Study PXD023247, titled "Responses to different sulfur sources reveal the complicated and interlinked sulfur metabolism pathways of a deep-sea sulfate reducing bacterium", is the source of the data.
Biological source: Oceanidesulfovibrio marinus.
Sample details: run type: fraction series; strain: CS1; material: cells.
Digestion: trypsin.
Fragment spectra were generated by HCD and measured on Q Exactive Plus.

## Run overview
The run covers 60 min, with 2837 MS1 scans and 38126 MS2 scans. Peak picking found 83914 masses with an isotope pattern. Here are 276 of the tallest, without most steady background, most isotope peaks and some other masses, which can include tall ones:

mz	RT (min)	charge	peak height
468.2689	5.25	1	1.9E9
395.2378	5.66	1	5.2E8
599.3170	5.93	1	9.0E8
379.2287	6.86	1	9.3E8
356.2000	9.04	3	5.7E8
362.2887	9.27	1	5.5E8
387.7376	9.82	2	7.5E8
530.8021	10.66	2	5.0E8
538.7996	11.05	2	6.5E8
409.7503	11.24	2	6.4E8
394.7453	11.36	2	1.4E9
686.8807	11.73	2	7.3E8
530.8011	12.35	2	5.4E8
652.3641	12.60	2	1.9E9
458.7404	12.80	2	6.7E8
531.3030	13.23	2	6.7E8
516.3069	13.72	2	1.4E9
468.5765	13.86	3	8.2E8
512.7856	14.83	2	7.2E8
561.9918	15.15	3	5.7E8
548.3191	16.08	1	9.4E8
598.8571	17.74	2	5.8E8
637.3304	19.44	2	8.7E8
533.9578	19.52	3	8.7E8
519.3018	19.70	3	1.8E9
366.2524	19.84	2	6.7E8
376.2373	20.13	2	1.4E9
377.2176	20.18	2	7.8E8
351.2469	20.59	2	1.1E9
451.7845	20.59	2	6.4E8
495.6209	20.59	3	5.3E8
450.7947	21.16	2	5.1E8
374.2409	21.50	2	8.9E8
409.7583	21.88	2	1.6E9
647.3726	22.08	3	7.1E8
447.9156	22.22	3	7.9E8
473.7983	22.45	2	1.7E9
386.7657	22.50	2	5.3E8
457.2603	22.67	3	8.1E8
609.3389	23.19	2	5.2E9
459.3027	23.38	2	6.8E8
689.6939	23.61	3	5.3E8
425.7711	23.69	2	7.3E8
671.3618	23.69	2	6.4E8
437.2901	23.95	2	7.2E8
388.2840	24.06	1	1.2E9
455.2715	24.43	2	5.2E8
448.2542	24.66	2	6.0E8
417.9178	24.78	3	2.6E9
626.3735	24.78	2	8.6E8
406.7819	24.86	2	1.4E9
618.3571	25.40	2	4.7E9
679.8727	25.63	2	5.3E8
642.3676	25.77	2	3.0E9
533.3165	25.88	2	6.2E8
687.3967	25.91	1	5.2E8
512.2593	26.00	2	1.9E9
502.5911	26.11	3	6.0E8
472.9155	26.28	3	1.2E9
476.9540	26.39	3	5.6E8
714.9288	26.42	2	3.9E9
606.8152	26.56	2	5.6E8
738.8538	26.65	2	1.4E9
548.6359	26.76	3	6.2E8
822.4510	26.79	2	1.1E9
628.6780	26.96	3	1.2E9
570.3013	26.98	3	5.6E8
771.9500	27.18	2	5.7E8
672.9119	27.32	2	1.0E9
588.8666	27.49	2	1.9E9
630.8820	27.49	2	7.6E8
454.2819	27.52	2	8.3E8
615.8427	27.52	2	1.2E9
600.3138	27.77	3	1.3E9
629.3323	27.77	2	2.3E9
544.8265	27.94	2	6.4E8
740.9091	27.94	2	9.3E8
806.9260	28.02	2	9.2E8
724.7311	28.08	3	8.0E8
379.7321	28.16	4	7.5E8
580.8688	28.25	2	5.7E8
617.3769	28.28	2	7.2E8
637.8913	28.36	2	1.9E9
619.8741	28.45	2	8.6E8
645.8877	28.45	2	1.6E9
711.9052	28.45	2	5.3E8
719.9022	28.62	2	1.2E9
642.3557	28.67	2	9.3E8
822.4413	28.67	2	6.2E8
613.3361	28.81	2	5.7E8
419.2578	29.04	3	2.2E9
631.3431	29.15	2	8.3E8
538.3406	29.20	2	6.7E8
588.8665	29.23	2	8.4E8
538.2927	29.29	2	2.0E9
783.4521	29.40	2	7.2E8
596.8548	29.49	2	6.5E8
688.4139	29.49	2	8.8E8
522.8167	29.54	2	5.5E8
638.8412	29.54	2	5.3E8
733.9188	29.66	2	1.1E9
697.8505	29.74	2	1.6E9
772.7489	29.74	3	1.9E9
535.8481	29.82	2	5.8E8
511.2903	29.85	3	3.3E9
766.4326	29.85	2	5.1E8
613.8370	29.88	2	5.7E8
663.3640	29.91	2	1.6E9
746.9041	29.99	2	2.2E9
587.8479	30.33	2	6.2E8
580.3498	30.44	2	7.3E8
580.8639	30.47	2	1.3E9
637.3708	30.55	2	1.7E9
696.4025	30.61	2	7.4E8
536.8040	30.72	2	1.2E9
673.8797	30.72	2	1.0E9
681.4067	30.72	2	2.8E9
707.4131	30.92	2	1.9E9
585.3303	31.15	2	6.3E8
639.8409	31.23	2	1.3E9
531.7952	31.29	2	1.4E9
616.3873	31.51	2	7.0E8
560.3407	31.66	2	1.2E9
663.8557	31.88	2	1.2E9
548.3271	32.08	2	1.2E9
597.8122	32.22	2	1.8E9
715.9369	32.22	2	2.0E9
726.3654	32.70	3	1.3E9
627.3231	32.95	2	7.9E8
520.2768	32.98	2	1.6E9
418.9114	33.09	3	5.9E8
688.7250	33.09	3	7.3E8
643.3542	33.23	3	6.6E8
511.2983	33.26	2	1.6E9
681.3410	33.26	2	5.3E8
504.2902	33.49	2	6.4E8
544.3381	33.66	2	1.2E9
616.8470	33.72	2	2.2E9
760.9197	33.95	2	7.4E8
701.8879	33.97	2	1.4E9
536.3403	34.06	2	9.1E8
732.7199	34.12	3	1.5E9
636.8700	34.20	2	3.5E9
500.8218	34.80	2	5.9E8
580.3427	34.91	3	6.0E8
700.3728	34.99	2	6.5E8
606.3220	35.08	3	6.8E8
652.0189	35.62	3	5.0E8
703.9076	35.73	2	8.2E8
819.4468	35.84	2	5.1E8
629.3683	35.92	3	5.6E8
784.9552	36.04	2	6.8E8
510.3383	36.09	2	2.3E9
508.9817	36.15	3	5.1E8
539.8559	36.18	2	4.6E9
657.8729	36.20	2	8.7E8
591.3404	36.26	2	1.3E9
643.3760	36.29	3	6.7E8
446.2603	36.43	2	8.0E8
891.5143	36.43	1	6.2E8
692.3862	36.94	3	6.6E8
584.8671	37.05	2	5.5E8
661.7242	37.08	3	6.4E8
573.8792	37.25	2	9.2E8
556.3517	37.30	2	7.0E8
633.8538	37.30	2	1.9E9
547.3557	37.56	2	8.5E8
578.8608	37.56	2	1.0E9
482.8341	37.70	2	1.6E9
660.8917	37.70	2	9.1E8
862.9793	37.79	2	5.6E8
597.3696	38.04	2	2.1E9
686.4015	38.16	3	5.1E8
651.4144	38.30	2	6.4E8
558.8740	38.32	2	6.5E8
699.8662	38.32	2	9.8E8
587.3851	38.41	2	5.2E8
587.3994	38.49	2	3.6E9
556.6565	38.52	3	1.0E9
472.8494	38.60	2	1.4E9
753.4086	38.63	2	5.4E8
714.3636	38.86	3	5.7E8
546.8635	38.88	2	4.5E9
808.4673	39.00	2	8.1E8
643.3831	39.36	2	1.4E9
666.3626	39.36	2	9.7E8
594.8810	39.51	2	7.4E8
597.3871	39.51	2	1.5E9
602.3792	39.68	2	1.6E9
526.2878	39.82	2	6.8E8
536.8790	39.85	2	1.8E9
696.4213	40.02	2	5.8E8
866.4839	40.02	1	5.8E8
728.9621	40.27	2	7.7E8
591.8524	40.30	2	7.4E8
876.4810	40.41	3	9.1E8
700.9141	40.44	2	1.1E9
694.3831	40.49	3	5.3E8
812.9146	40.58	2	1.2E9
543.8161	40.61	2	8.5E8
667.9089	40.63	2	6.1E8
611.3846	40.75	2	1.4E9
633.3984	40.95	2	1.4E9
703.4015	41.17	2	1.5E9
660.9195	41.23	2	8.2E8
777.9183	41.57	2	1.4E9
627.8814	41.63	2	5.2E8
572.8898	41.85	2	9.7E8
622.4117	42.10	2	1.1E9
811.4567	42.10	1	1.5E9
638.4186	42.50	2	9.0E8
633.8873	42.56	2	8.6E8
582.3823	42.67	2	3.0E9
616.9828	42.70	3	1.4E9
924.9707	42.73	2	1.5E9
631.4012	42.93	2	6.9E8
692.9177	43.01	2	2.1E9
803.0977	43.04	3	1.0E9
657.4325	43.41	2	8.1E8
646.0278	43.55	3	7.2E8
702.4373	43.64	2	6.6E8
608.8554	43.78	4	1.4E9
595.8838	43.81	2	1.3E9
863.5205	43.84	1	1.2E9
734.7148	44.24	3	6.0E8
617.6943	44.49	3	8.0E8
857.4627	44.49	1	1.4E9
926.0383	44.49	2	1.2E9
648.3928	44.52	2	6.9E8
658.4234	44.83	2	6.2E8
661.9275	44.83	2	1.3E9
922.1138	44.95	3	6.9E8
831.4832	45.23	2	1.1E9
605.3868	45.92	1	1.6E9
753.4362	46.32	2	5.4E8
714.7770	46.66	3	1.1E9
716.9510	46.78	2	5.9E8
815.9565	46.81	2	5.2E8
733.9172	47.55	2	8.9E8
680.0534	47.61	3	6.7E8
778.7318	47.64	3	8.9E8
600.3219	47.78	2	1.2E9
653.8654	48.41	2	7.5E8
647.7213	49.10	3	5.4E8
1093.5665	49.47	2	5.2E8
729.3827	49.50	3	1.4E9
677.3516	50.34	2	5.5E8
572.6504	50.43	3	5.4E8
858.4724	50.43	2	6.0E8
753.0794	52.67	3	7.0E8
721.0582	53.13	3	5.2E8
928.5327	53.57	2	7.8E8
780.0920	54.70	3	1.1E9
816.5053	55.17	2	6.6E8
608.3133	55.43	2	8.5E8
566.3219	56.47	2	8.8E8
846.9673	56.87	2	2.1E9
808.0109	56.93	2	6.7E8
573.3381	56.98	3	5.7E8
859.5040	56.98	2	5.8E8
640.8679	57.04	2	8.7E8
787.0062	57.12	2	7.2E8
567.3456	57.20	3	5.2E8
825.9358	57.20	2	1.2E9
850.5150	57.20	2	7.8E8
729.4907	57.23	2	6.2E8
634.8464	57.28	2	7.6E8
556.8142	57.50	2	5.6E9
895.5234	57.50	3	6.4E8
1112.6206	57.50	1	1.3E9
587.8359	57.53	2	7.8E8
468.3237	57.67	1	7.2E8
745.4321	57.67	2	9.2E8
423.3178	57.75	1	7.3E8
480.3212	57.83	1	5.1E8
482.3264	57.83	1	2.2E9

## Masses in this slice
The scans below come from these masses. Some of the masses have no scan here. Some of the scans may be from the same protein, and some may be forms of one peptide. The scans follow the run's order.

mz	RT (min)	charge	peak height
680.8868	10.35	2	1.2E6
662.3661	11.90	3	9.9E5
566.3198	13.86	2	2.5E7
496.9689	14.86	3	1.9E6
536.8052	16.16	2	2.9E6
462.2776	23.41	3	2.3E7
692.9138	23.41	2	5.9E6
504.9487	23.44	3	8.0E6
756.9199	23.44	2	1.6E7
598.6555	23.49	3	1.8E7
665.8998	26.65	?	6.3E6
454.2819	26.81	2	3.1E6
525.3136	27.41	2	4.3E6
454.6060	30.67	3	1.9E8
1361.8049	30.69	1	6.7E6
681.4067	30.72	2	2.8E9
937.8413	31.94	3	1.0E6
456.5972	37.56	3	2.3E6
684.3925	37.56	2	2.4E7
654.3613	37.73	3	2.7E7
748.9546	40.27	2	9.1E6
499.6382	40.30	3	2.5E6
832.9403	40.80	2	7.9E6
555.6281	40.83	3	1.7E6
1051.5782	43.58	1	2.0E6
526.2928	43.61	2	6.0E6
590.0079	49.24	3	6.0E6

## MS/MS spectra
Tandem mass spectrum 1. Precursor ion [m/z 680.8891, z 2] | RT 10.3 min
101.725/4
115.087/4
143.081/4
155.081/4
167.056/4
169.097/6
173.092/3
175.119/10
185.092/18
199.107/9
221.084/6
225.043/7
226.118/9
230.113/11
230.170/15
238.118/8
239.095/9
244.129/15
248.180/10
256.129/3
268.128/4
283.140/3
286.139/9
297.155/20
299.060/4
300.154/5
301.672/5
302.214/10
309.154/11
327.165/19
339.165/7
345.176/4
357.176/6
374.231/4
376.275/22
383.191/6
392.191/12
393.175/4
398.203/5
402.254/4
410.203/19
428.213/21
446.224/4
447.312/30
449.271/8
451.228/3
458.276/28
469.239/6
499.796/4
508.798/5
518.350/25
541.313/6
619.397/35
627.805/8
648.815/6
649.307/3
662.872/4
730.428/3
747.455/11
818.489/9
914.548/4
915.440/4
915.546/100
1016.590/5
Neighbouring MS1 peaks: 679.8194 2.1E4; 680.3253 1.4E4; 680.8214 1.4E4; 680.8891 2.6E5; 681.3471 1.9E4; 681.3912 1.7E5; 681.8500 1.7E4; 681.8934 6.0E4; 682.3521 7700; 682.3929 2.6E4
Putative peptide: AATTTPAQTAAK[+229.1629]
How sure: secure, 99%
Source protein: SPOR domain-containing protein (DQK91_08270, A0A6P1ZHC5)
Ions assigned:
m/z 115.087: a2
m/z 143.081: b2
m/z 155.081: int. AT-H2O
m/z 169.097: int. PA
m/z 173.092: int. AT
m/z 199.107: int. TP
m/z 226.118: b3-H2O
m/z 230.113: int. QT
m/z 230.170: intact tag
m/z 244.129: b3
m/z 297.155: int. PAQ
m/z 300.154: int. TTP
m/z 327.165: b4-H2O
m/z 345.176: b4
m/z 376.275: y1
m/z 398.203: int. TPAQ
m/z 428.213: b5-H2O
m/z 446.224: b5
m/z 447.312: y2
m/z 449.271: y7-H2O++
m/z 458.276: y7++
m/z 469.239: int. PAQTA
m/z 499.796: y8-H2O++
m/z 508.798: y8++
m/z 518.350: y3
m/z 619.397: y4
m/z 730.428: y5-NH3
m/z 747.455: y5
m/z 818.489: y6
m/z 915.546: y7
m/z 1016.590: y8

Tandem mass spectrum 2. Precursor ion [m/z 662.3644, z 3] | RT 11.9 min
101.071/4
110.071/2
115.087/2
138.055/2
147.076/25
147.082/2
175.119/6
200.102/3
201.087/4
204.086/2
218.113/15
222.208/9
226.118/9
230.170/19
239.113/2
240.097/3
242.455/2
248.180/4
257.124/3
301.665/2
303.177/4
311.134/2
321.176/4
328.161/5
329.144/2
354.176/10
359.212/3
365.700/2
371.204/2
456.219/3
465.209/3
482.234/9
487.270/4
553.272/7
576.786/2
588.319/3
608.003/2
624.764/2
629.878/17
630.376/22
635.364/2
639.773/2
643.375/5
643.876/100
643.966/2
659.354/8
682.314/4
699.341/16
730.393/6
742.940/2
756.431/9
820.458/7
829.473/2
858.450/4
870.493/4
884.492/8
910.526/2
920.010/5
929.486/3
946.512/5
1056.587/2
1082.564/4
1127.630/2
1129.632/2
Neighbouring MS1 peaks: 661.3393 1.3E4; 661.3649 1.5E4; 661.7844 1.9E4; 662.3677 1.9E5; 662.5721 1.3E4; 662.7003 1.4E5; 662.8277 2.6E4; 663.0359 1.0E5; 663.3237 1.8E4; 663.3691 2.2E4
Putative peptide: [+229.1629]-EQTAAQAK[+229.1629]PQQQAQ
How sure: secure, 99%
Source protein: SPOR domain-containing protein (DQK91_08270, A0A6P1ZHC5)
Ions assigned:
m/z 101.071: imm. Q
m/z 147.076: y1
m/z 200.102: y2-H2O
m/z 201.087: y2-NH3
m/z 218.113: y2
m/z 226.118: int. PQ
m/z 230.170: intact tag
m/z 257.124: int. QQ
m/z 328.161: y3-H2O
m/z 329.144: y3-NH3
m/z 354.176: int. PQQ
m/z 359.212: b1
m/z 456.219: y4-H2O
m/z 482.234: int. PQQQ
m/z 487.270: b2
m/z 553.272: int. PQQQA
m/z 588.319: b3
m/z 635.364: b8-NH3++
m/z 643.876: b8++
m/z 659.354: b4
m/z 682.314: y6-NH3
m/z 699.341: y6
m/z 730.393: b5
m/z 756.431: b10++
m/z 820.458: b11++
m/z 858.450: b6
m/z 884.492: b12++
m/z 920.010: b13++
m/z 929.486: b7
m/z 1127.630: y8

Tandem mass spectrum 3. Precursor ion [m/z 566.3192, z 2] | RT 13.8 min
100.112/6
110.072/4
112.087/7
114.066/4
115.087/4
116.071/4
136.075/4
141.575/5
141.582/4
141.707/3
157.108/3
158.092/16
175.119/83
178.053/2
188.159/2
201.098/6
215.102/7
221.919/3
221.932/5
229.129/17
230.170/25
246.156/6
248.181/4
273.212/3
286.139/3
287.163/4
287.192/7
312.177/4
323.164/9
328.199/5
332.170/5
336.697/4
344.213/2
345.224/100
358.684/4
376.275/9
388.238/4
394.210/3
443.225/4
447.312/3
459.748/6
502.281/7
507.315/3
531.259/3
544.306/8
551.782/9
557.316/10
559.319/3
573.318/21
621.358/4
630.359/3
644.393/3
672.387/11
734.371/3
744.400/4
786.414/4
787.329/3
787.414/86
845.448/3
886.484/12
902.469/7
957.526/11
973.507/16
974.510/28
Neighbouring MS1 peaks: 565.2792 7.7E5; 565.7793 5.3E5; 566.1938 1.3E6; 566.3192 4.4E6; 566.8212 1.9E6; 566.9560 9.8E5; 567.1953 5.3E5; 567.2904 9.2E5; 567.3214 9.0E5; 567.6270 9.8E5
Putative peptide: [+229.1629]-GTNAVDVAR
How sure: secure, 99%
Source protein: Efflux RND transporter permease subunit (E8L03_12225, A0ABX6NHL8)
Ions assigned:
m/z 112.087: imm. R-NH3
m/z 157.108: y1-H2O
m/z 158.092: y1-NH3
m/z 175.119: y1
m/z 215.102: int. VD
m/z 229.129: y2-NH3
m/z 230.170: intact tag
m/z 246.156: y2
m/z 286.139: int. AVD
m/z 287.192: b1
m/z 328.199: y3-NH3
m/z 345.224: y3
m/z 388.238: b2
m/z 443.225: y4-NH3
m/z 502.281: b3
m/z 557.316: precursor-H2O++
m/z 559.319: y5
m/z 573.318: b4
m/z 630.359: y6
m/z 644.393: a5
m/z 672.387: b5
m/z 744.400: y7
m/z 787.414: b6
m/z 845.448: y8
m/z 886.484: b7
m/z 957.526: b8

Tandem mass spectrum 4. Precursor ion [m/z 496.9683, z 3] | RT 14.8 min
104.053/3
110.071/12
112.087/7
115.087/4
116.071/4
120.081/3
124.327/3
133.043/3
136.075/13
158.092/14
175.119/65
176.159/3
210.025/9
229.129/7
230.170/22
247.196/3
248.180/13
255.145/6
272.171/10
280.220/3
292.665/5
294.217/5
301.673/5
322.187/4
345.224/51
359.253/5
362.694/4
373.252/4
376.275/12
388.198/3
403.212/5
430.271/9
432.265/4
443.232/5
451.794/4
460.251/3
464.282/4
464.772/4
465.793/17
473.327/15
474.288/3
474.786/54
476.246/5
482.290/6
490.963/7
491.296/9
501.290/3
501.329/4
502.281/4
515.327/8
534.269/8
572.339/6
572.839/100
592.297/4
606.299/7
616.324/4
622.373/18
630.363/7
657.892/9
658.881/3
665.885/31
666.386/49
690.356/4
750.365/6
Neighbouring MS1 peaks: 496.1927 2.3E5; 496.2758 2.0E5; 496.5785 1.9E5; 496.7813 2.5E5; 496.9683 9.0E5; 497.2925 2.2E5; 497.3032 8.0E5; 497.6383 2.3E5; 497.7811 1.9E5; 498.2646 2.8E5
Putative peptide: [+229.1629]-K[+229.1629]GTNAVDVAR
How sure: secure, 99%
Source protein: Efflux RND transporter permease subunit (E8L03_12225, A0ABX6NHL8)
Ions assigned:
m/z 112.087: imm. R-NH3
m/z 158.092: y1-NH3
m/z 175.119: y1
m/z 229.129: y2-NH3
m/z 230.170: intact tag
m/z 294.217: b1++
m/z 345.224: y3
m/z 373.252: b3++
m/z 430.271: b4++
m/z 460.251: y4
m/z 465.793: b5++
m/z 490.963: precursor-H2O+++
m/z 491.296: precursor-NH3+++
m/z 515.327: b6++
m/z 572.839: b7++
m/z 622.373: b8++
m/z 657.892: b9++

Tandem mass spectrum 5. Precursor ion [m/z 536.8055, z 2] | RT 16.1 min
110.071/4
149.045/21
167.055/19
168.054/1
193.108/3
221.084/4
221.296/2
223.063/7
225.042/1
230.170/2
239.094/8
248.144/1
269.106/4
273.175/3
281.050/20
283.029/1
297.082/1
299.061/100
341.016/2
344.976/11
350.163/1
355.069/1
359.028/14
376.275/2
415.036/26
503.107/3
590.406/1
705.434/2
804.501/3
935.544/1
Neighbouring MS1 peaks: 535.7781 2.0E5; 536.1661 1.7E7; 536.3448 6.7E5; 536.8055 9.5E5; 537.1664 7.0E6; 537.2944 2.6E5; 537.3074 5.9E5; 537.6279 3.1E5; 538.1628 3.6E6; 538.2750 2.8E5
Putative peptide: HMVDTLK[+229.1629]
How sure: probable, 85%
Next best: another sequence or form - outside chance, 15%
Source protein: HAMP domain-containing protein (E8L03_19785, A0ABX6NLB8)
Ions assigned:
m/z 110.071: imm. H
m/z 230.170: intact tag
m/z 269.106: b2
m/z 350.163: b3-H2O
m/z 376.275: y1
m/z 590.406: y3
m/z 705.434: y4
m/z 804.501: y5
m/z 935.544: y6

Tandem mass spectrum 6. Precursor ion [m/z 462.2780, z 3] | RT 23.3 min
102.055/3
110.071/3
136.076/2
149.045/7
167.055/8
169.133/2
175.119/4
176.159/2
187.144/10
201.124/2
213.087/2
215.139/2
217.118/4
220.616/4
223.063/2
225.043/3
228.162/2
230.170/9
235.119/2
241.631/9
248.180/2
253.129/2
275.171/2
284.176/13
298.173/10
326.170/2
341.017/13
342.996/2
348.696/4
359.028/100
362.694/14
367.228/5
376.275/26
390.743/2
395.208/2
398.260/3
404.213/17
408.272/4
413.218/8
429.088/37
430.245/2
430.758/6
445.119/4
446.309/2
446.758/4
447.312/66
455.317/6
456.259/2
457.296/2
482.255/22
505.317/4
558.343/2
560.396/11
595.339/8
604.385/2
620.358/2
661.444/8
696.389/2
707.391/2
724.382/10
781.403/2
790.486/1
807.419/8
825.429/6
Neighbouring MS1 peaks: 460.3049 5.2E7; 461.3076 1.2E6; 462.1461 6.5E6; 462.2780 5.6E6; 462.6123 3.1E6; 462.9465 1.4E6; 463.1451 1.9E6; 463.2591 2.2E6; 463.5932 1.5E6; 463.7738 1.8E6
Putative peptide: [+229.1629]-HDLETIAK[+229.1629]
How sure: secure, 99%
Source protein: Efflux RND transporter permease subunit (E8L03_12225, A0ABX6NHL8)
Ions assigned:
m/z 102.055: imm. E
m/z 110.071: imm. H
m/z 187.144: int. TI-CO
m/z 215.139: int. TI
m/z 230.170: intact tag
m/z 241.631: b2++
m/z 298.173: b3++
m/z 362.694: b4++
m/z 367.228: b1
m/z 376.275: y1
m/z 404.213: b5-H2O++
m/z 413.218: b5++
m/z 447.312: y2
m/z 482.255: b2
m/z 560.396: y3
m/z 595.339: b3
m/z 661.444: y4
m/z 696.389: a4
m/z 724.382: b4
m/z 790.486: y5
m/z 807.419: b5-H2O
m/z 825.429: b5

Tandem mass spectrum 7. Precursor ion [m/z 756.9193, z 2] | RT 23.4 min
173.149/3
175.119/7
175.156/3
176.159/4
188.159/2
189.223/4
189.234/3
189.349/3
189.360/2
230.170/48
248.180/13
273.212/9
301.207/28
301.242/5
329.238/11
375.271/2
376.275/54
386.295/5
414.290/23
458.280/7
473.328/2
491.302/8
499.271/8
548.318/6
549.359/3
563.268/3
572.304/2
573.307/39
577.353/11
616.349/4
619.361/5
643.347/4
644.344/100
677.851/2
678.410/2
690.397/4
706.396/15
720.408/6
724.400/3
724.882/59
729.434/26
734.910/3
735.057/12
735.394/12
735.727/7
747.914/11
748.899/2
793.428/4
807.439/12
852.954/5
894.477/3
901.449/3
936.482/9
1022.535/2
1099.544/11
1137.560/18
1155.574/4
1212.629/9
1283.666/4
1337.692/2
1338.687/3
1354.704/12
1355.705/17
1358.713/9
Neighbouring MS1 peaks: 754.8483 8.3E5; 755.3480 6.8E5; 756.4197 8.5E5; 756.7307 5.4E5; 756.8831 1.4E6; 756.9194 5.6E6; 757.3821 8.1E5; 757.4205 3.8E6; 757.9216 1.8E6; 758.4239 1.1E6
Putative peptide: [+229.1629]-ALYESTQDK[+229.1629]
How sure: secure, 99%
Source protein: HAMP domain-containing protein (E8L03_19785, A0ABX6NLB8)
Ions assigned:
m/z 230.170: intact tag
m/z 273.212: a1
m/z 301.207: b1
m/z 376.275: y1
m/z 386.295: a2
m/z 414.290: b2
m/z 491.302: y2
m/z 549.359: a3
m/z 577.353: b3
m/z 619.361: y3
m/z 706.396: b4
m/z 720.408: y4
m/z 747.914: precursor-H2O++
m/z 793.428: b5
m/z 807.439: y5
m/z 894.477: b6
m/z 936.482: y6
m/z 1022.535: b7
m/z 1099.544: y7
m/z 1137.560: b8
m/z 1212.629: y8

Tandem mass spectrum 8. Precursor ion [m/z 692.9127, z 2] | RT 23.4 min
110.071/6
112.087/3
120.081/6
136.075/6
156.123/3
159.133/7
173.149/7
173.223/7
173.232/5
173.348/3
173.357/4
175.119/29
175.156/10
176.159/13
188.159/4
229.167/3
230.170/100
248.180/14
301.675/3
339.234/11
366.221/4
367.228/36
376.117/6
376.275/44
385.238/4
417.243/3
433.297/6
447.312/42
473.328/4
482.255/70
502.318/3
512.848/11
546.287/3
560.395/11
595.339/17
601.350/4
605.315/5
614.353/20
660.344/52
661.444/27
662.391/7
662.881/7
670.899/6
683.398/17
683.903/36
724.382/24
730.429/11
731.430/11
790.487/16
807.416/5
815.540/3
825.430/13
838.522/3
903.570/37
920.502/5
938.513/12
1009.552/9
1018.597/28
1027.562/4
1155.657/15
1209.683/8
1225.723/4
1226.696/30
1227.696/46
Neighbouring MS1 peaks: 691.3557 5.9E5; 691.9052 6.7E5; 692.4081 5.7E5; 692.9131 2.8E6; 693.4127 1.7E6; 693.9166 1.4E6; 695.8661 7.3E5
Same neutral mass as scan 6, at another charge and at about the same time. Recurring here: scan 6's b3, b4, b5, y1, y2, y3, y4 and y5.
Putative peptide: [+229.1629]-HDLETIAK[+229.1629]
How sure: secure, 99%
Source protein: Efflux RND transporter permease subunit (E8L03_12225, A0ABX6NHL8)
Ions assigned:
m/z 110.071: imm. H
m/z 230.170: intact tag
m/z 339.234: a1
m/z 367.228: b1
m/z 376.275: y1
m/z 447.312: y2
m/z 482.255: b2
m/z 560.395: y3
m/z 595.339: b3
m/z 661.444: y4
m/z 683.903: precursor-H2O++
m/z 724.382: b4
m/z 790.487: y5
m/z 807.416: b5-H2O
m/z 825.430: b5
m/z 903.570: y6
m/z 920.502: b6-H2O
m/z 938.513: b6
m/z 1009.552: b7
m/z 1018.597: y7

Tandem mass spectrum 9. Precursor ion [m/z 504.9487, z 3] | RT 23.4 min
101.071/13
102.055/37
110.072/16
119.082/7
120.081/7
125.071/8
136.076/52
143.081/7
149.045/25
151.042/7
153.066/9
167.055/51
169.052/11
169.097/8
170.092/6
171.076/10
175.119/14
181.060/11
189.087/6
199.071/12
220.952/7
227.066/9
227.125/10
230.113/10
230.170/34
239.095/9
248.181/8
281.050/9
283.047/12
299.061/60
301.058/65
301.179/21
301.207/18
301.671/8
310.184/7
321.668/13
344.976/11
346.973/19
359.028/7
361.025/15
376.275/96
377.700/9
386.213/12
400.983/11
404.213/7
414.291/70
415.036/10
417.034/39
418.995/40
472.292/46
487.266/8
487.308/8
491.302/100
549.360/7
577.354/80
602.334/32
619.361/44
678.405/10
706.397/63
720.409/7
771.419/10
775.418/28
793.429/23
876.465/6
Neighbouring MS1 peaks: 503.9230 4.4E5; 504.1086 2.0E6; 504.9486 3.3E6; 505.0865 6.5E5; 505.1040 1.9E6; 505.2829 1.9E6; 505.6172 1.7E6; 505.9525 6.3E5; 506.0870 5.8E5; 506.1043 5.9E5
The same neutral mass as scan 7, at another charge and at about the same time. The peaks in common include that scan's b2, b3, b4, b5, y1, y2, y3 and y4.
Putative peptide: [+229.1629]-ALYESTQDK[+229.1629]
How sure: secure, 99%
Source protein: HAMP domain-containing protein (E8L03_19785, A0ABX6NLB8)
Ions assigned:
m/z 101.071: imm. Q
m/z 102.055: imm. E
m/z 136.076: imm. Y
m/z 171.076: int. ST-H2O
m/z 189.087: int. ST
m/z 230.113: int. TQ
m/z 230.170: intact tag
m/z 301.179: y3-H2O++
m/z 301.207: b1
m/z 301.671: y3-NH3++
m/z 310.184: y3++
m/z 376.275: y1
m/z 414.291: b2
m/z 491.302: y2
m/z 549.360: a3
m/z 577.354: b3
m/z 602.334: y3-NH3
m/z 619.361: y3
m/z 678.405: a4
m/z 706.397: b4
m/z 720.409: y4
m/z 775.418: b5-H2O
m/z 793.429: b5
m/z 876.465: b6-H2O

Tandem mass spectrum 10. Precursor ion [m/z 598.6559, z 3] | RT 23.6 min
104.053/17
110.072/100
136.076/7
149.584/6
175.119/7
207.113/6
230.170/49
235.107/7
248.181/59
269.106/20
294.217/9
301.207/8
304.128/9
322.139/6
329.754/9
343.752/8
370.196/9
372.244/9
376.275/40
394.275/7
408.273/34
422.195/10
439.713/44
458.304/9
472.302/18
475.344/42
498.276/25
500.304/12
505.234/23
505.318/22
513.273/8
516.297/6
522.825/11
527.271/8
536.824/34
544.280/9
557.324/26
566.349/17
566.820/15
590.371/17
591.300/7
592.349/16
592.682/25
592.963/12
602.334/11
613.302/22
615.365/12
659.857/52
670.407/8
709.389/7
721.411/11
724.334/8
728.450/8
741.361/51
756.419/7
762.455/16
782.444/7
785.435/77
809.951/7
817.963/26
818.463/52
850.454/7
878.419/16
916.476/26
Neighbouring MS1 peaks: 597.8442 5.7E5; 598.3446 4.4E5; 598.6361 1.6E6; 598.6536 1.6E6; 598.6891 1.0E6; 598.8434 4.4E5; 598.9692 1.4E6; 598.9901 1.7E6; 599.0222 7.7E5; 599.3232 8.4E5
Putative peptide: [+229.1629]-NNLGQLGEHAEGIGR
How sure: uncertain, 55%
Next best: [+229.1629]-TGQVLC[+57.0215]TGDGAEK[+229.1629] - outside chance, 15%; another sequence or form - outside chance, 30%
More than one sequence is compatible with the scan.
Source protein: HAMP domain-containing protein (E8L03_19785, A0ABX6NLB8), if the peptide is right
Ions assigned (best match):
m/z 110.072: imm. H
m/z 175.119: y1
m/z 230.170: intact tag
m/z 370.196: y7++
m/z 513.273: y5-H2O
m/z 602.334: y6
m/z 659.857: y13-H2O++
m/z 756.419: b5

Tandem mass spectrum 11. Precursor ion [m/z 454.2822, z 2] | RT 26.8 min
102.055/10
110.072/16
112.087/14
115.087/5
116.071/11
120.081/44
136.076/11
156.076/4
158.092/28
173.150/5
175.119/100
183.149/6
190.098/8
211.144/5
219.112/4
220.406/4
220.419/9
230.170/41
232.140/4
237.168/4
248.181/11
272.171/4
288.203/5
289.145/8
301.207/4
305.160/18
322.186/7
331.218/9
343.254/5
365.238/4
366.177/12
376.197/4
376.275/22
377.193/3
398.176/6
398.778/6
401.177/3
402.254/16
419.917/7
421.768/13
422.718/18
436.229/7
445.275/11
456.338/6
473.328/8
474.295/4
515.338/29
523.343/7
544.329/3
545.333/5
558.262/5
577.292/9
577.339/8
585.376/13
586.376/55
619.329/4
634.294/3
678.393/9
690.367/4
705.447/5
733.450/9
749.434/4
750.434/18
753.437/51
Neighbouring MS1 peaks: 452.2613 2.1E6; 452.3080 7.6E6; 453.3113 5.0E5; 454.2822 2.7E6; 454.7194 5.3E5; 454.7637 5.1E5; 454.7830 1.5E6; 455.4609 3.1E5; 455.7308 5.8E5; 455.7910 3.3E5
Putative peptide: no confident match

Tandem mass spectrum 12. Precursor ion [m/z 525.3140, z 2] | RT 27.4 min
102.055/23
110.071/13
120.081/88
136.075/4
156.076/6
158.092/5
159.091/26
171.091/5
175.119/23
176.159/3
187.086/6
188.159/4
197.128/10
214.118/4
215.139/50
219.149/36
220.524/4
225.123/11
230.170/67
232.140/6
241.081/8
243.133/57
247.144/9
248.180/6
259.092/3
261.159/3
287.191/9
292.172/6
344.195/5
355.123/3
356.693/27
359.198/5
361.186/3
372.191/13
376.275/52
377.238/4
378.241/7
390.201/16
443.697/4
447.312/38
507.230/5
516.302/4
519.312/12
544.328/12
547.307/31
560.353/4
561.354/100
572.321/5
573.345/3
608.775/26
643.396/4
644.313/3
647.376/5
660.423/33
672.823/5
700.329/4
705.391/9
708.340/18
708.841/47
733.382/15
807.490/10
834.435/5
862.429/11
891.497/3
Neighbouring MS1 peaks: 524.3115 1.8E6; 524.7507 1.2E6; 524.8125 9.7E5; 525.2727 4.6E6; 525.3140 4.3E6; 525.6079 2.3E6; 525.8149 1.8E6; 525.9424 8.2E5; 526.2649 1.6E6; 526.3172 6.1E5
Putative peptide: ELFVNAK[+229.1629]
How sure: secure, 98%
Source protein: HAMP domain-containing protein (E8L03_19785, A0ABX6NLB8)
Ions assigned:
m/z 102.055: a1
m/z 120.081: imm. F
m/z 214.118: int. VN
m/z 215.139: a2
m/z 219.149: int. FV-CO
m/z 225.123: b2-H2O
m/z 230.170: intact tag
m/z 243.133: b2
m/z 247.144: int. FV
m/z 261.159: int. LF
m/z 361.186: int. FVN
m/z 372.191: b3-H2O
m/z 376.275: y1
m/z 390.201: b3
m/z 447.312: y2
m/z 516.302: precursor-H2O++
m/z 544.328: y3-NH3
m/z 561.354: y3
m/z 643.396: y4-NH3
m/z 660.423: y4
m/z 807.490: y5

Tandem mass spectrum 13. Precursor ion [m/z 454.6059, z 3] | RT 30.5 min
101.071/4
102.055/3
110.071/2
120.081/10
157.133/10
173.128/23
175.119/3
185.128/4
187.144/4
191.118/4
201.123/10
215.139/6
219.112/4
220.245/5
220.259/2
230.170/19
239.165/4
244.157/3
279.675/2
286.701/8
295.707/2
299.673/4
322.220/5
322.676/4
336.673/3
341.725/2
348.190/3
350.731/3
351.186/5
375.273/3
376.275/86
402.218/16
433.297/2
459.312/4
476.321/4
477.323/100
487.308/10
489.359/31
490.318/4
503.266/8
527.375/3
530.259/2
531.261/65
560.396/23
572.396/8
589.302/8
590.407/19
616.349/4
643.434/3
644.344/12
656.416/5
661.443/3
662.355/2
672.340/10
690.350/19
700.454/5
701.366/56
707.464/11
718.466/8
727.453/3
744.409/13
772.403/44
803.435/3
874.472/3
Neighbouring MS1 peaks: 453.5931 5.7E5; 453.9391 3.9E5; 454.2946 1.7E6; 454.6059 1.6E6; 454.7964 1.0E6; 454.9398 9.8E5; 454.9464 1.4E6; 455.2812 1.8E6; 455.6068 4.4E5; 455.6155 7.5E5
Putative peptide: [+229.1629]-GDEIGALTK[+229.1629]
How sure: secure, 99%
Source protein: HAMP domain-containing protein (E8L03_19785, A0ABX6NLB8)
Ions assigned:
m/z 102.055: imm. E
m/z 157.133: int. AL-CO
m/z 185.128: int. AL
m/z 187.144: int. LT-CO
m/z 215.139: int. LT
m/z 230.170: intact tag
m/z 239.165: y2++
m/z 286.701: y3-H2O++
m/z 295.707: y3++
m/z 322.220: y4-H2O++
m/z 350.731: y5-H2O++
m/z 376.275: y1
m/z 402.218: b2
m/z 459.312: y2-H2O
m/z 477.323: y2
m/z 503.266: a3
m/z 531.261: b3
m/z 572.396: y3-H2O
m/z 590.407: y3
m/z 616.349: a4
m/z 643.434: y4-H2O
m/z 644.344: b4
m/z 661.443: y4
m/z 700.454: y5-H2O
m/z 701.366: b5
m/z 718.466: y5
m/z 744.409: a6
m/z 772.403: b6
Apparently also in the isolation window: [+229.1629]-ETETIALK[+229.1629], 3+, precursor 454.95. Ions: y2 489.359, y3 560.396, b3 589.302, b4 690.350, b5 803.435, b6 874.472

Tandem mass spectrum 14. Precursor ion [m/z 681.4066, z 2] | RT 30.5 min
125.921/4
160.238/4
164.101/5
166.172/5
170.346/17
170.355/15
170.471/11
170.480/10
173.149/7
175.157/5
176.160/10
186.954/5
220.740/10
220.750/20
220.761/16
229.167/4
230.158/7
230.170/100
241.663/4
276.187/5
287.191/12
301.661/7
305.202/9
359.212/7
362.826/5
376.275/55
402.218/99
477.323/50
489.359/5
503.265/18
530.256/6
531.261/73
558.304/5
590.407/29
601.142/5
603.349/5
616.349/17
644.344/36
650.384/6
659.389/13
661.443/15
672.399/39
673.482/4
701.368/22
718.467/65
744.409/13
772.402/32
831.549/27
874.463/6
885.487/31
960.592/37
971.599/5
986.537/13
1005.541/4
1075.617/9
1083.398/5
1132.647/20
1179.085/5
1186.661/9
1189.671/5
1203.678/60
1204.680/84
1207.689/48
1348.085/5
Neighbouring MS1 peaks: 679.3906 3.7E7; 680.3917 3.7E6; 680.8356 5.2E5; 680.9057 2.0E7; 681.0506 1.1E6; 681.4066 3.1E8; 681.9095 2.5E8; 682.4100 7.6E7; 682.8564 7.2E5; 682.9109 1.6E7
Same neutral mass as scan 13, at another charge and at about the same time. Shared peaks include that scan's b4, b5, b6, y1, y2, y3, y4 and y5.
Putative peptide: [+229.1629]-GDEIGALTK[+229.1629]
How sure: secure, 99%
Source protein: HAMP domain-containing protein (E8L03_19785, A0ABX6NLB8)
Ions assigned:
m/z 230.170: intact tag
m/z 287.191: b1
m/z 376.275: y1
m/z 402.218: b2
m/z 477.323: y2
m/z 503.265: a3
m/z 531.261: b3
m/z 590.407: y3
m/z 616.349: a4
m/z 644.344: b4
m/z 661.443: y4
m/z 672.399: precursor-H2O++
m/z 701.368: b5
m/z 718.467: y5
m/z 744.409: a6
m/z 772.402: b6
m/z 831.549: y6
m/z 885.487: b7
m/z 960.592: y7
m/z 986.537: b8
m/z 1075.617: y8

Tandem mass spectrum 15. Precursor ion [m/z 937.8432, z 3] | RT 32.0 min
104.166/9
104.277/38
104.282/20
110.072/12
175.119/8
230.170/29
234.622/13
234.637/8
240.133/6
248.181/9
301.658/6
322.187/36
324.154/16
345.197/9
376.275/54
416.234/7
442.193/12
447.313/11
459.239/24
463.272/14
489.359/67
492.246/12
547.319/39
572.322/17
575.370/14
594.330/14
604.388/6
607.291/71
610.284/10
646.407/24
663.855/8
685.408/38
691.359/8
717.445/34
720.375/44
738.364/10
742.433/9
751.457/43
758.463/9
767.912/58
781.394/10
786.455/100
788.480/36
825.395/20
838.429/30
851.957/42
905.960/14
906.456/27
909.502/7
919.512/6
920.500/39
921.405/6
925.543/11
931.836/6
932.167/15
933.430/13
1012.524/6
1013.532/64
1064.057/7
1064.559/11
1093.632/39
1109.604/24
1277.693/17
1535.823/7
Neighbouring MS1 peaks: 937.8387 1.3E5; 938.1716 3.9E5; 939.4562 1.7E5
Putative peptide: [+229.1629]-NDLLTPPEPAPTNEPAHAAAQAK[+229.1629]
How sure: secure, 99%
Source protein: SPOR domain-containing protein (DQK91_08270, A0A6P1ZHC5)
Ions assigned:
m/z 110.072: imm. H
m/z 230.170: intact tag
m/z 324.154: int. PPE
m/z 376.275: y1
m/z 442.193: int. PTNE
m/z 447.313: y2
m/z 459.239: b2
m/z 463.272: y7++
m/z 492.246: int. PPEPA
m/z 547.319: y9++
m/z 572.322: b3
m/z 575.370: y3
m/z 610.284: int. PAPTNE
m/z 646.407: y4
m/z 685.408: b4
m/z 717.445: y5
m/z 758.463: a5
m/z 767.912: y13++
m/z 786.455: b5
m/z 788.480: y6
m/z 851.957: y15++
m/z 925.543: y7
m/z 931.836: precursor-H2O+++
m/z 932.167: precursor-NH3+++
m/z 1012.524: b17++
m/z 1013.532: y18++
m/z 1064.057: y19++
m/z 1064.559: y19++ M+1
m/z 1093.632: y9
m/z 1109.604: b8
m/z 1277.693: b10

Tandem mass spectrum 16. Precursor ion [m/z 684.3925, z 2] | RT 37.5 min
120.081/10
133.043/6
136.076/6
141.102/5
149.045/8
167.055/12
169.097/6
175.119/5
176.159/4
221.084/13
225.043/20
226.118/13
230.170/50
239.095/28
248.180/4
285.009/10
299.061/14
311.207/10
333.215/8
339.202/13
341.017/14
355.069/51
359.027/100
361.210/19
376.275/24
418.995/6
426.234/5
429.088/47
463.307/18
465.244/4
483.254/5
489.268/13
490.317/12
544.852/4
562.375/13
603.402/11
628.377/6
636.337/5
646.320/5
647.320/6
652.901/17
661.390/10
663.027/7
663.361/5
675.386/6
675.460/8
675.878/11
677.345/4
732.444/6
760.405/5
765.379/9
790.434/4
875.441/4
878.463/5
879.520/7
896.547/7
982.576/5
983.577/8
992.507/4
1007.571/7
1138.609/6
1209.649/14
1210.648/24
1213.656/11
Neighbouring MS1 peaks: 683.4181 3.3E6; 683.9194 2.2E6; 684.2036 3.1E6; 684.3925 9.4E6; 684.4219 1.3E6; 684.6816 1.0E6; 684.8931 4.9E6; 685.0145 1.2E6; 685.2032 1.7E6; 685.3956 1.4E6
Putative peptide: [+229.1629]-MQFELNK[+229.1629]
How sure: secure, 99%
Source protein: SPOR domain-containing protein (DQK91_08270, A0A6P1ZHC5)
Ions assigned:
m/z 120.081: imm. F
m/z 230.170: intact tag
m/z 333.215: a1
m/z 361.210: b1
m/z 376.275: y1
m/z 489.268: b2
m/z 490.317: y2
m/z 603.402: y3
m/z 636.337: b3
m/z 675.386: precursor-H2O++
m/z 675.878: precursor-NH3++
m/z 732.444: y4
m/z 765.379: b4
m/z 878.463: b5
m/z 879.520: y5
m/z 992.507: b6
m/z 1007.571: y6

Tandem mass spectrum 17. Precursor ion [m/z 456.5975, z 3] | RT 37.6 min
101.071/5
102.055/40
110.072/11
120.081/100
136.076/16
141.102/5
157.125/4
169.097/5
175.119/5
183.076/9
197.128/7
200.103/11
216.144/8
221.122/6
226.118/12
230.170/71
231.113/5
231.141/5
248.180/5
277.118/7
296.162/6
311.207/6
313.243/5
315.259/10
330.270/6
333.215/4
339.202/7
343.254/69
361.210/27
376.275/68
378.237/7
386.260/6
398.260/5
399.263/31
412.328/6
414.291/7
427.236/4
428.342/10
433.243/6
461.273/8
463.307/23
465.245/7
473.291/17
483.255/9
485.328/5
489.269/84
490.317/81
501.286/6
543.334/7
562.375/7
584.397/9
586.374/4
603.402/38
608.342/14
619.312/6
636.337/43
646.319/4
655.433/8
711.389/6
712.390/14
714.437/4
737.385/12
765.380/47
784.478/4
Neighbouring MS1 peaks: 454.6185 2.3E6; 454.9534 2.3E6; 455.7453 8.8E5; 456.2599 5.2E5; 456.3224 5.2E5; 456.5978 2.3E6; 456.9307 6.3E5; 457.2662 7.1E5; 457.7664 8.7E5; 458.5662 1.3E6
The same neutral mass as scan 16, at another charge and at about the same time. The peaks in common include that scan's b1, b2, b3, b4, y1, y2 and y3.
Putative peptide: [+229.1629]-MQFELNK[+229.1629]
How sure: secure, 99%
Source protein: SPOR domain-containing protein (DQK91_08270, A0A6P1ZHC5)
Ions assigned:
m/z 101.071: imm. Q
m/z 102.055: imm. E
m/z 120.081: imm. F
m/z 230.170: intact tag
m/z 277.118: int. FE
m/z 333.215: a1
m/z 361.210: b1
m/z 376.275: y1
m/z 461.273: a2
m/z 473.291: y2-NH3
m/z 489.269: b2
m/z 490.317: y2
m/z 586.374: y3-NH3
m/z 603.402: y3
m/z 608.342: a3
m/z 619.312: b3-NH3
m/z 636.337: b3
m/z 714.437: y4-H2O
m/z 737.385: a4
m/z 765.380: b4

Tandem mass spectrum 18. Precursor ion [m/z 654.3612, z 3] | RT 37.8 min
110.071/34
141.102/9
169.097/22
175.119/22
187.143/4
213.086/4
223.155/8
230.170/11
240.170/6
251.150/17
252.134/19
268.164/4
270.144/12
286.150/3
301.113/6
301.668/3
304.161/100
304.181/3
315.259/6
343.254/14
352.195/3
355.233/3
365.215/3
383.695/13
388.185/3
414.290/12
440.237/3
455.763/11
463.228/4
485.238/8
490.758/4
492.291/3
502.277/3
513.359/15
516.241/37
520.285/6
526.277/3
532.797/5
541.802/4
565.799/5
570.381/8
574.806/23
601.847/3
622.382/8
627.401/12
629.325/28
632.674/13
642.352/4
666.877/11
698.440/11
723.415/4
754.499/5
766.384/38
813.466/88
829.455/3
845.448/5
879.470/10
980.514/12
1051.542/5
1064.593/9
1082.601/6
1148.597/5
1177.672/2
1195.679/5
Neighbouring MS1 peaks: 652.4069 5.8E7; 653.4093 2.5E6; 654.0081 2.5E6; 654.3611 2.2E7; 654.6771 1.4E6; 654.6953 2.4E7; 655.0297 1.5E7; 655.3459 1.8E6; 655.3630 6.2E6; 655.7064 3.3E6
Putative peptide: [+229.1629]-IAVGGADPATIHLPDER
How sure: secure, 99%
Source protein: Efflux RND transporter permease subunit (E8L03_12225, A0ABX6NHL8)
Ions assigned:
m/z 110.071: imm. H
m/z 141.102: int. PA-CO
m/z 169.097: int. PA
m/z 175.119: y1
m/z 213.086: int. DP
m/z 223.155: int. IH-CO
m/z 230.170: intact tag
m/z 251.150: int. IH
m/z 252.134: int. PAT-H2O
m/z 270.144: int. PAT
m/z 286.150: y2-H2O
m/z 301.113: int. GGAD
m/z 304.161: y2
m/z 315.259: a1
m/z 343.254: b1
m/z 352.195: int. TIH
m/z 383.695: y6++
m/z 414.290: b2
m/z 440.237: y7++
m/z 463.228: int. HLPD
m/z 490.758: y8++
m/z 513.359: b3
m/z 516.241: y4
m/z 520.285: int. PATIH
m/z 526.277: y9++
m/z 565.799: y10-H2O++
m/z 570.381: b4
m/z 574.806: y10++
m/z 627.401: b5
m/z 629.325: y5
m/z 666.877: b12++
m/z 698.440: b6
m/z 723.415: b13++
m/z 766.384: y6
m/z 813.466: b7
m/z 829.455: b15++
m/z 879.470: y7
m/z 980.514: y8
m/z 1051.542: y9
m/z 1064.593: b10-H2O
m/z 1082.601: b10
m/z 1148.597: y10
m/z 1177.672: b11-H2O
m/z 1195.679: b11

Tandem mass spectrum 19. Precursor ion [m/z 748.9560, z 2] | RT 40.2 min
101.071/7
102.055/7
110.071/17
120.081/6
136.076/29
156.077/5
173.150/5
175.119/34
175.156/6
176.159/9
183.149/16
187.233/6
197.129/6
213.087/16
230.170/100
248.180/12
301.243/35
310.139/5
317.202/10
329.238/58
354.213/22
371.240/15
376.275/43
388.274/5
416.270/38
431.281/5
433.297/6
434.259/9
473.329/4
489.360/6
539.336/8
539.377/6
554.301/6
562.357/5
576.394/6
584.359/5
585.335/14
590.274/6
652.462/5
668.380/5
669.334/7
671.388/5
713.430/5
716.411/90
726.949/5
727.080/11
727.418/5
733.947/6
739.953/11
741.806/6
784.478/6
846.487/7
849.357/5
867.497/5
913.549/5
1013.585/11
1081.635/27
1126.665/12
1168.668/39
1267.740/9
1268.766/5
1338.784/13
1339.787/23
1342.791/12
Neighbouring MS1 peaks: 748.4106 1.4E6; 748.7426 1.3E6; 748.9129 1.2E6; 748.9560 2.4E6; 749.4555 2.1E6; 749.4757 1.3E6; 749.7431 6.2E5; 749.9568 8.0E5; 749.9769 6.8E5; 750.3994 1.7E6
Putative peptide: [+229.1629]-VSPASLTQIPVR
How sure: secure, 99%
Source protein: Efflux RND transporter permease subunit (E8L03_12225, A0ABX6NHL8)
Ions assigned:
m/z 101.071: imm. Q
m/z 175.119: y1
m/z 230.170: intact tag
m/z 301.243: a1
m/z 329.238: b1
m/z 354.213: y3-NH3
m/z 371.240: y3
m/z 388.274: a2
m/z 416.270: b2
m/z 584.359: b4
m/z 671.388: b5
m/z 713.430: y6
m/z 739.953: precursor-H2O++
m/z 784.478: b6
m/z 913.549: y8
m/z 1013.585: b8
m/z 1081.635: y10
m/z 1126.665: b9
m/z 1168.668: y11

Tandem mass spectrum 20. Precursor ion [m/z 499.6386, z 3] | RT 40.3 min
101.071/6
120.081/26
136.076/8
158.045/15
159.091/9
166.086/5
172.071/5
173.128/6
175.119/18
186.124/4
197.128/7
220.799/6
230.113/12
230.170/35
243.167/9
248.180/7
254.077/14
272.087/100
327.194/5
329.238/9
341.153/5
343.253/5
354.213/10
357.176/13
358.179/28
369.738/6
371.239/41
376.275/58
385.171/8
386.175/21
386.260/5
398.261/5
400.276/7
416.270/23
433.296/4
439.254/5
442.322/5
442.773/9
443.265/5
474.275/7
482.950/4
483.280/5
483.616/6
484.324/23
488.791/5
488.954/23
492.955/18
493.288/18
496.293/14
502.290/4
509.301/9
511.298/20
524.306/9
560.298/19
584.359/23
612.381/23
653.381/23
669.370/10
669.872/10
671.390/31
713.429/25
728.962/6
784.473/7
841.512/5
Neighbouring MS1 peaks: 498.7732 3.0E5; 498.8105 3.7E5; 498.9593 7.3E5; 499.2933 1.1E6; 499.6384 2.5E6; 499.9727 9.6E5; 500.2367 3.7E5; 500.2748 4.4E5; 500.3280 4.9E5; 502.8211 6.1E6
Same neutral mass as scan 19, at another charge and at about the same time. Shared peaks include scan 19's b1, b2, b4, b5, b6, y1, y3 and y6.
Putative peptide: [+229.1629]-VSPASLTQIPVR
How sure: secure, 99%
Source protein: Efflux RND transporter permease subunit (E8L03_12225, A0ABX6NHL8)
Ions assigned:
m/z 101.071: imm. Q
m/z 175.119: y1
m/z 186.124: y3++
m/z 230.170: intact tag
m/z 329.238: b1
m/z 354.213: y3-NH3
m/z 371.239: y3
m/z 398.261: b2-H2O
m/z 416.270: b2
m/z 484.324: y4
m/z 584.359: b4
m/z 612.381: y5
m/z 653.381: b5-H2O
m/z 671.390: b5
m/z 713.429: y6
m/z 784.473: b6

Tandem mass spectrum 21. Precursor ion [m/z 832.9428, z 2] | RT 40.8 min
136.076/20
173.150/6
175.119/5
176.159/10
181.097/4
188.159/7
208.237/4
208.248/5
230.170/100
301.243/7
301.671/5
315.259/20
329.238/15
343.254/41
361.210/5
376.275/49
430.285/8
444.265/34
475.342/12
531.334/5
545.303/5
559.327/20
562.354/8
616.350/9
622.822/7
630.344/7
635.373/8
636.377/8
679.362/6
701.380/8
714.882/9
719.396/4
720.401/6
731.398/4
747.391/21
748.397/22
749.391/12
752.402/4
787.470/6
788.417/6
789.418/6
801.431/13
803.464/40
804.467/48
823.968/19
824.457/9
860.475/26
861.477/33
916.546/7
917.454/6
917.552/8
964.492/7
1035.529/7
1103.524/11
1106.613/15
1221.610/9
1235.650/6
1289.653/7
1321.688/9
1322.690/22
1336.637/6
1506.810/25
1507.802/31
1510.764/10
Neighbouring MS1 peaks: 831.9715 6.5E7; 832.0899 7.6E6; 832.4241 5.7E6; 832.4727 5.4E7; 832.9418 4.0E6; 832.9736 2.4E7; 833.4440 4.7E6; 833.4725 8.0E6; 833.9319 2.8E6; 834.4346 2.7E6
Putative peptide: [+229.1629]-VDWASEGEWK[+229.1629]
How sure: secure, 99%
Source protein: Efflux RND transporter permease subunit (E8L03_12225, A0ABX6NHL8)
Ions assigned:
m/z 230.170: intact tag
m/z 301.243: a1
m/z 329.238: b1
m/z 376.275: y1
m/z 444.265: b2
m/z 562.354: y2
m/z 630.344: b3
m/z 701.380: b4
m/z 731.398: y4-NH3
m/z 788.417: b5
m/z 917.454: b6
m/z 964.492: y6
m/z 1035.529: y7
m/z 1103.524: b8
m/z 1221.610: y8
m/z 1336.637: y9

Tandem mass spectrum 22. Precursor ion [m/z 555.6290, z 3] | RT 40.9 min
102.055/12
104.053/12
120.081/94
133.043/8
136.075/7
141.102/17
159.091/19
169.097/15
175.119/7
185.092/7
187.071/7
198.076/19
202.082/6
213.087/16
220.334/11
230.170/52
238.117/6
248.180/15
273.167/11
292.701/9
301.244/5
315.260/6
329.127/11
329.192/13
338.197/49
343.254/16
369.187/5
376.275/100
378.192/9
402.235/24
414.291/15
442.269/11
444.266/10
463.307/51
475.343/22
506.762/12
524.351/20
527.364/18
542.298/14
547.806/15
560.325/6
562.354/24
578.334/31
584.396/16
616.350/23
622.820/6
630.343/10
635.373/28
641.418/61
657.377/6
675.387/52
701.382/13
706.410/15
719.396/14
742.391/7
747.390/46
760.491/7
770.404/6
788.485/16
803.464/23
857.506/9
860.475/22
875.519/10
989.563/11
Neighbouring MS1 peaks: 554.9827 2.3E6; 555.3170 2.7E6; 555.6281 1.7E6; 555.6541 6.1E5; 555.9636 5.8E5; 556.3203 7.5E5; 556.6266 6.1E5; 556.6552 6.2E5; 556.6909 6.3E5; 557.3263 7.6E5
The same neutral mass as scan 21, at another charge and at about the same time. The peaks in common include that scan's b2, b3, b4, y1 and y2.
Putative peptide: [+229.1629]-VDWASEGEWK[+229.1629]
How sure: secure, 99%
Source protein: Efflux RND transporter permease subunit (E8L03_12225, A0ABX6NHL8)
Ions assigned:
m/z 102.055: imm. E
m/z 159.091: imm. W
m/z 230.170: intact tag
m/z 273.167: y2-NH3++
m/z 301.244: a1
m/z 376.275: y1
m/z 444.266: b2
m/z 562.354: y2
m/z 630.343: b3
m/z 701.382: b4
m/z 770.404: b5-H2O
Apparently also in the isolation window: [+229.1629]-ISEGMLPAC[+57.0215]VK[+229.1629], 3+, precursor 554.98. Ions: y2 475.343, b4 616.350, y3 635.373, y4 706.410, b5 747.390, y5 803.464, b6 860.475

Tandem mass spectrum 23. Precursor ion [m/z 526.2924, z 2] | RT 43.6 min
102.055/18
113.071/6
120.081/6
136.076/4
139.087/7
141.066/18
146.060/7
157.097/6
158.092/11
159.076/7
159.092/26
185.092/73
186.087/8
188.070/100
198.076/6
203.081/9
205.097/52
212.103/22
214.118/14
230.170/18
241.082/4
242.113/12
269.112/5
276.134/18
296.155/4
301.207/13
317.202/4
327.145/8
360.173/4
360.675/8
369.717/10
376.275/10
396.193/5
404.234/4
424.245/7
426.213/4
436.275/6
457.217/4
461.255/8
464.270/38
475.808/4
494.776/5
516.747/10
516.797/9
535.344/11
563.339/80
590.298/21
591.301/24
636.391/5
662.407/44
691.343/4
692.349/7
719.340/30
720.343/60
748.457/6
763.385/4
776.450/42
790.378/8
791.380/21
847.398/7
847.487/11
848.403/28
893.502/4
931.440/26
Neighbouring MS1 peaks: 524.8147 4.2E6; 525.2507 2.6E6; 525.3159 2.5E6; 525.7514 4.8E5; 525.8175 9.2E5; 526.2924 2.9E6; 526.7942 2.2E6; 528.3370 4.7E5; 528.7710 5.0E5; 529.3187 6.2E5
Putative peptide: [+229.1629]-AYVVNAW
How sure: secure, 99%
Source protein: HAMP domain-containing protein (E8L03_19785, A0ABX6NLB8)
Ions assigned:
m/z 136.076: imm. Y
m/z 159.092: imm. W
m/z 205.097: y1
m/z 230.170: intact tag
m/z 276.134: y2
m/z 301.207: b1
m/z 436.275: a2
m/z 464.270: b2
m/z 535.344: a3
m/z 563.339: b3
m/z 662.407: b4
m/z 748.457: a5
m/z 776.450: b5
m/z 847.487: b6

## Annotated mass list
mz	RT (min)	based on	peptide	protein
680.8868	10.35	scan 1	AATTTPAQTAAK[+229.1629]	SPOR domain-containing protein (A0A6P1ZHC5)
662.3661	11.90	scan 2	[+229.1629]-EQTAAQAK[+229.1629]PQQQAQ	SPOR domain-containing protein (A0A6P1ZHC5)
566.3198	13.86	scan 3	[+229.1629]-GTNAVDVAR	Efflux RND transporter permease subunit (A0ABX6NHL8)
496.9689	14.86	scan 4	[+229.1629]-K[+229.1629]GTNAVDVAR	Efflux RND transporter permease subunit (A0ABX6NHL8)
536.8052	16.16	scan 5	HMVDTLK[+229.1629]	HAMP domain-containing protein (A0ABX6NLB8)
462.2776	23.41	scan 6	[+229.1629]-HDLETIAK[+229.1629]	Efflux RND transporter permease subunit (A0ABX6NHL8)
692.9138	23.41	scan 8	[+229.1629]-HDLETIAK[+229.1629]	Efflux RND transporter permease subunit (A0ABX6NHL8)
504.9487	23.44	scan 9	[+229.1629]-ALYESTQDK[+229.1629]	HAMP domain-containing protein (A0ABX6NLB8)
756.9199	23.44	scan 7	[+229.1629]-ALYESTQDK[+229.1629]	HAMP domain-containing protein (A0ABX6NLB8)
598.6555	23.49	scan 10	[+229.1629]-NNLGQLGEHAEGIGR (uncertain)	HAMP domain-containing protein (A0ABX6NLB8), if the peptide is right
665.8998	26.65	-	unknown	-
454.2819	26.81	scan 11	unknown	-
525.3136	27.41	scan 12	ELFVNAK[+229.1629]	HAMP domain-containing protein (A0ABX6NLB8)
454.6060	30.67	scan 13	[+229.1629]-GDEIGALTK[+229.1629]	HAMP domain-containing protein (A0ABX6NLB8)
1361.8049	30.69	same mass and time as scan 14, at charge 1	[+229.1629]-GDEIGALTK[+229.1629]	HAMP domain-containing protein (A0ABX6NLB8)
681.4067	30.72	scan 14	[+229.1629]-GDEIGALTK[+229.1629]	HAMP domain-containing protein (A0ABX6NLB8)
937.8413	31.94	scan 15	[+229.1629]-NDLLTPPEPAPTNEPAHAAAQAK[+229.1629]	SPOR domain-containing protein (A0A6P1ZHC5)
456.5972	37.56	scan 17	[+229.1629]-MQFELNK[+229.1629]	SPOR domain-containing protein (A0A6P1ZHC5)
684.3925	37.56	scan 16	[+229.1629]-MQFELNK[+229.1629]	SPOR domain-containing protein (A0A6P1ZHC5)
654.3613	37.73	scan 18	[+229.1629]-IAVGGADPATIHLPDER	Efflux RND transporter permease subunit (A0ABX6NHL8)
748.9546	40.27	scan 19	[+229.1629]-VSPASLTQIPVR	Efflux RND transporter permease subunit (A0ABX6NHL8)
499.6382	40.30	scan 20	[+229.1629]-VSPASLTQIPVR	Efflux RND transporter permease subunit (A0ABX6NHL8)
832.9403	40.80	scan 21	[+229.1629]-VDWASEGEWK[+229.1629]	Efflux RND transporter permease subunit (A0ABX6NHL8)
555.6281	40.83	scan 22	[+229.1629]-VDWASEGEWK[+229.1629]	Efflux RND transporter permease subunit (A0ABX6NHL8)
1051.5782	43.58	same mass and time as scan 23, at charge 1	[+229.1629]-AYVVNAW	HAMP domain-containing protein (A0ABX6NLB8)
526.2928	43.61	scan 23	[+229.1629]-AYVVNAW	HAMP domain-containing protein (A0ABX6NLB8)
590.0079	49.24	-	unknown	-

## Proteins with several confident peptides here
- Scans 1, 2, 15, 16 and 17: 4 peptides of SPOR domain-containing protein (DQK91_08270, A0A6P1ZHC5). These scans cover residues 1-7, 113-126, 137-148 and 159-181 of its 283 residues.
- Scans 3, 4, 6, 8, 18, 19, 20, 21 and 22: 6 peptides of Efflux RND transporter permease subunit (E8L03_12225, A0ABX6NHL8). These scans cover residues 325-334, 694-701, 793-809, 824-835 and 901-910 of its 1090 residues.
- Scans 5, 7, 9, 12, 13, 14 and 23: 5 peptides of HAMP domain-containing protein (E8L03_19785, A0ABX6NLB8). These scans cover residues 59-67, 189-195, 270-276, 375-383 and 387-393 of its 717 residues. Scan 10 may belong here too.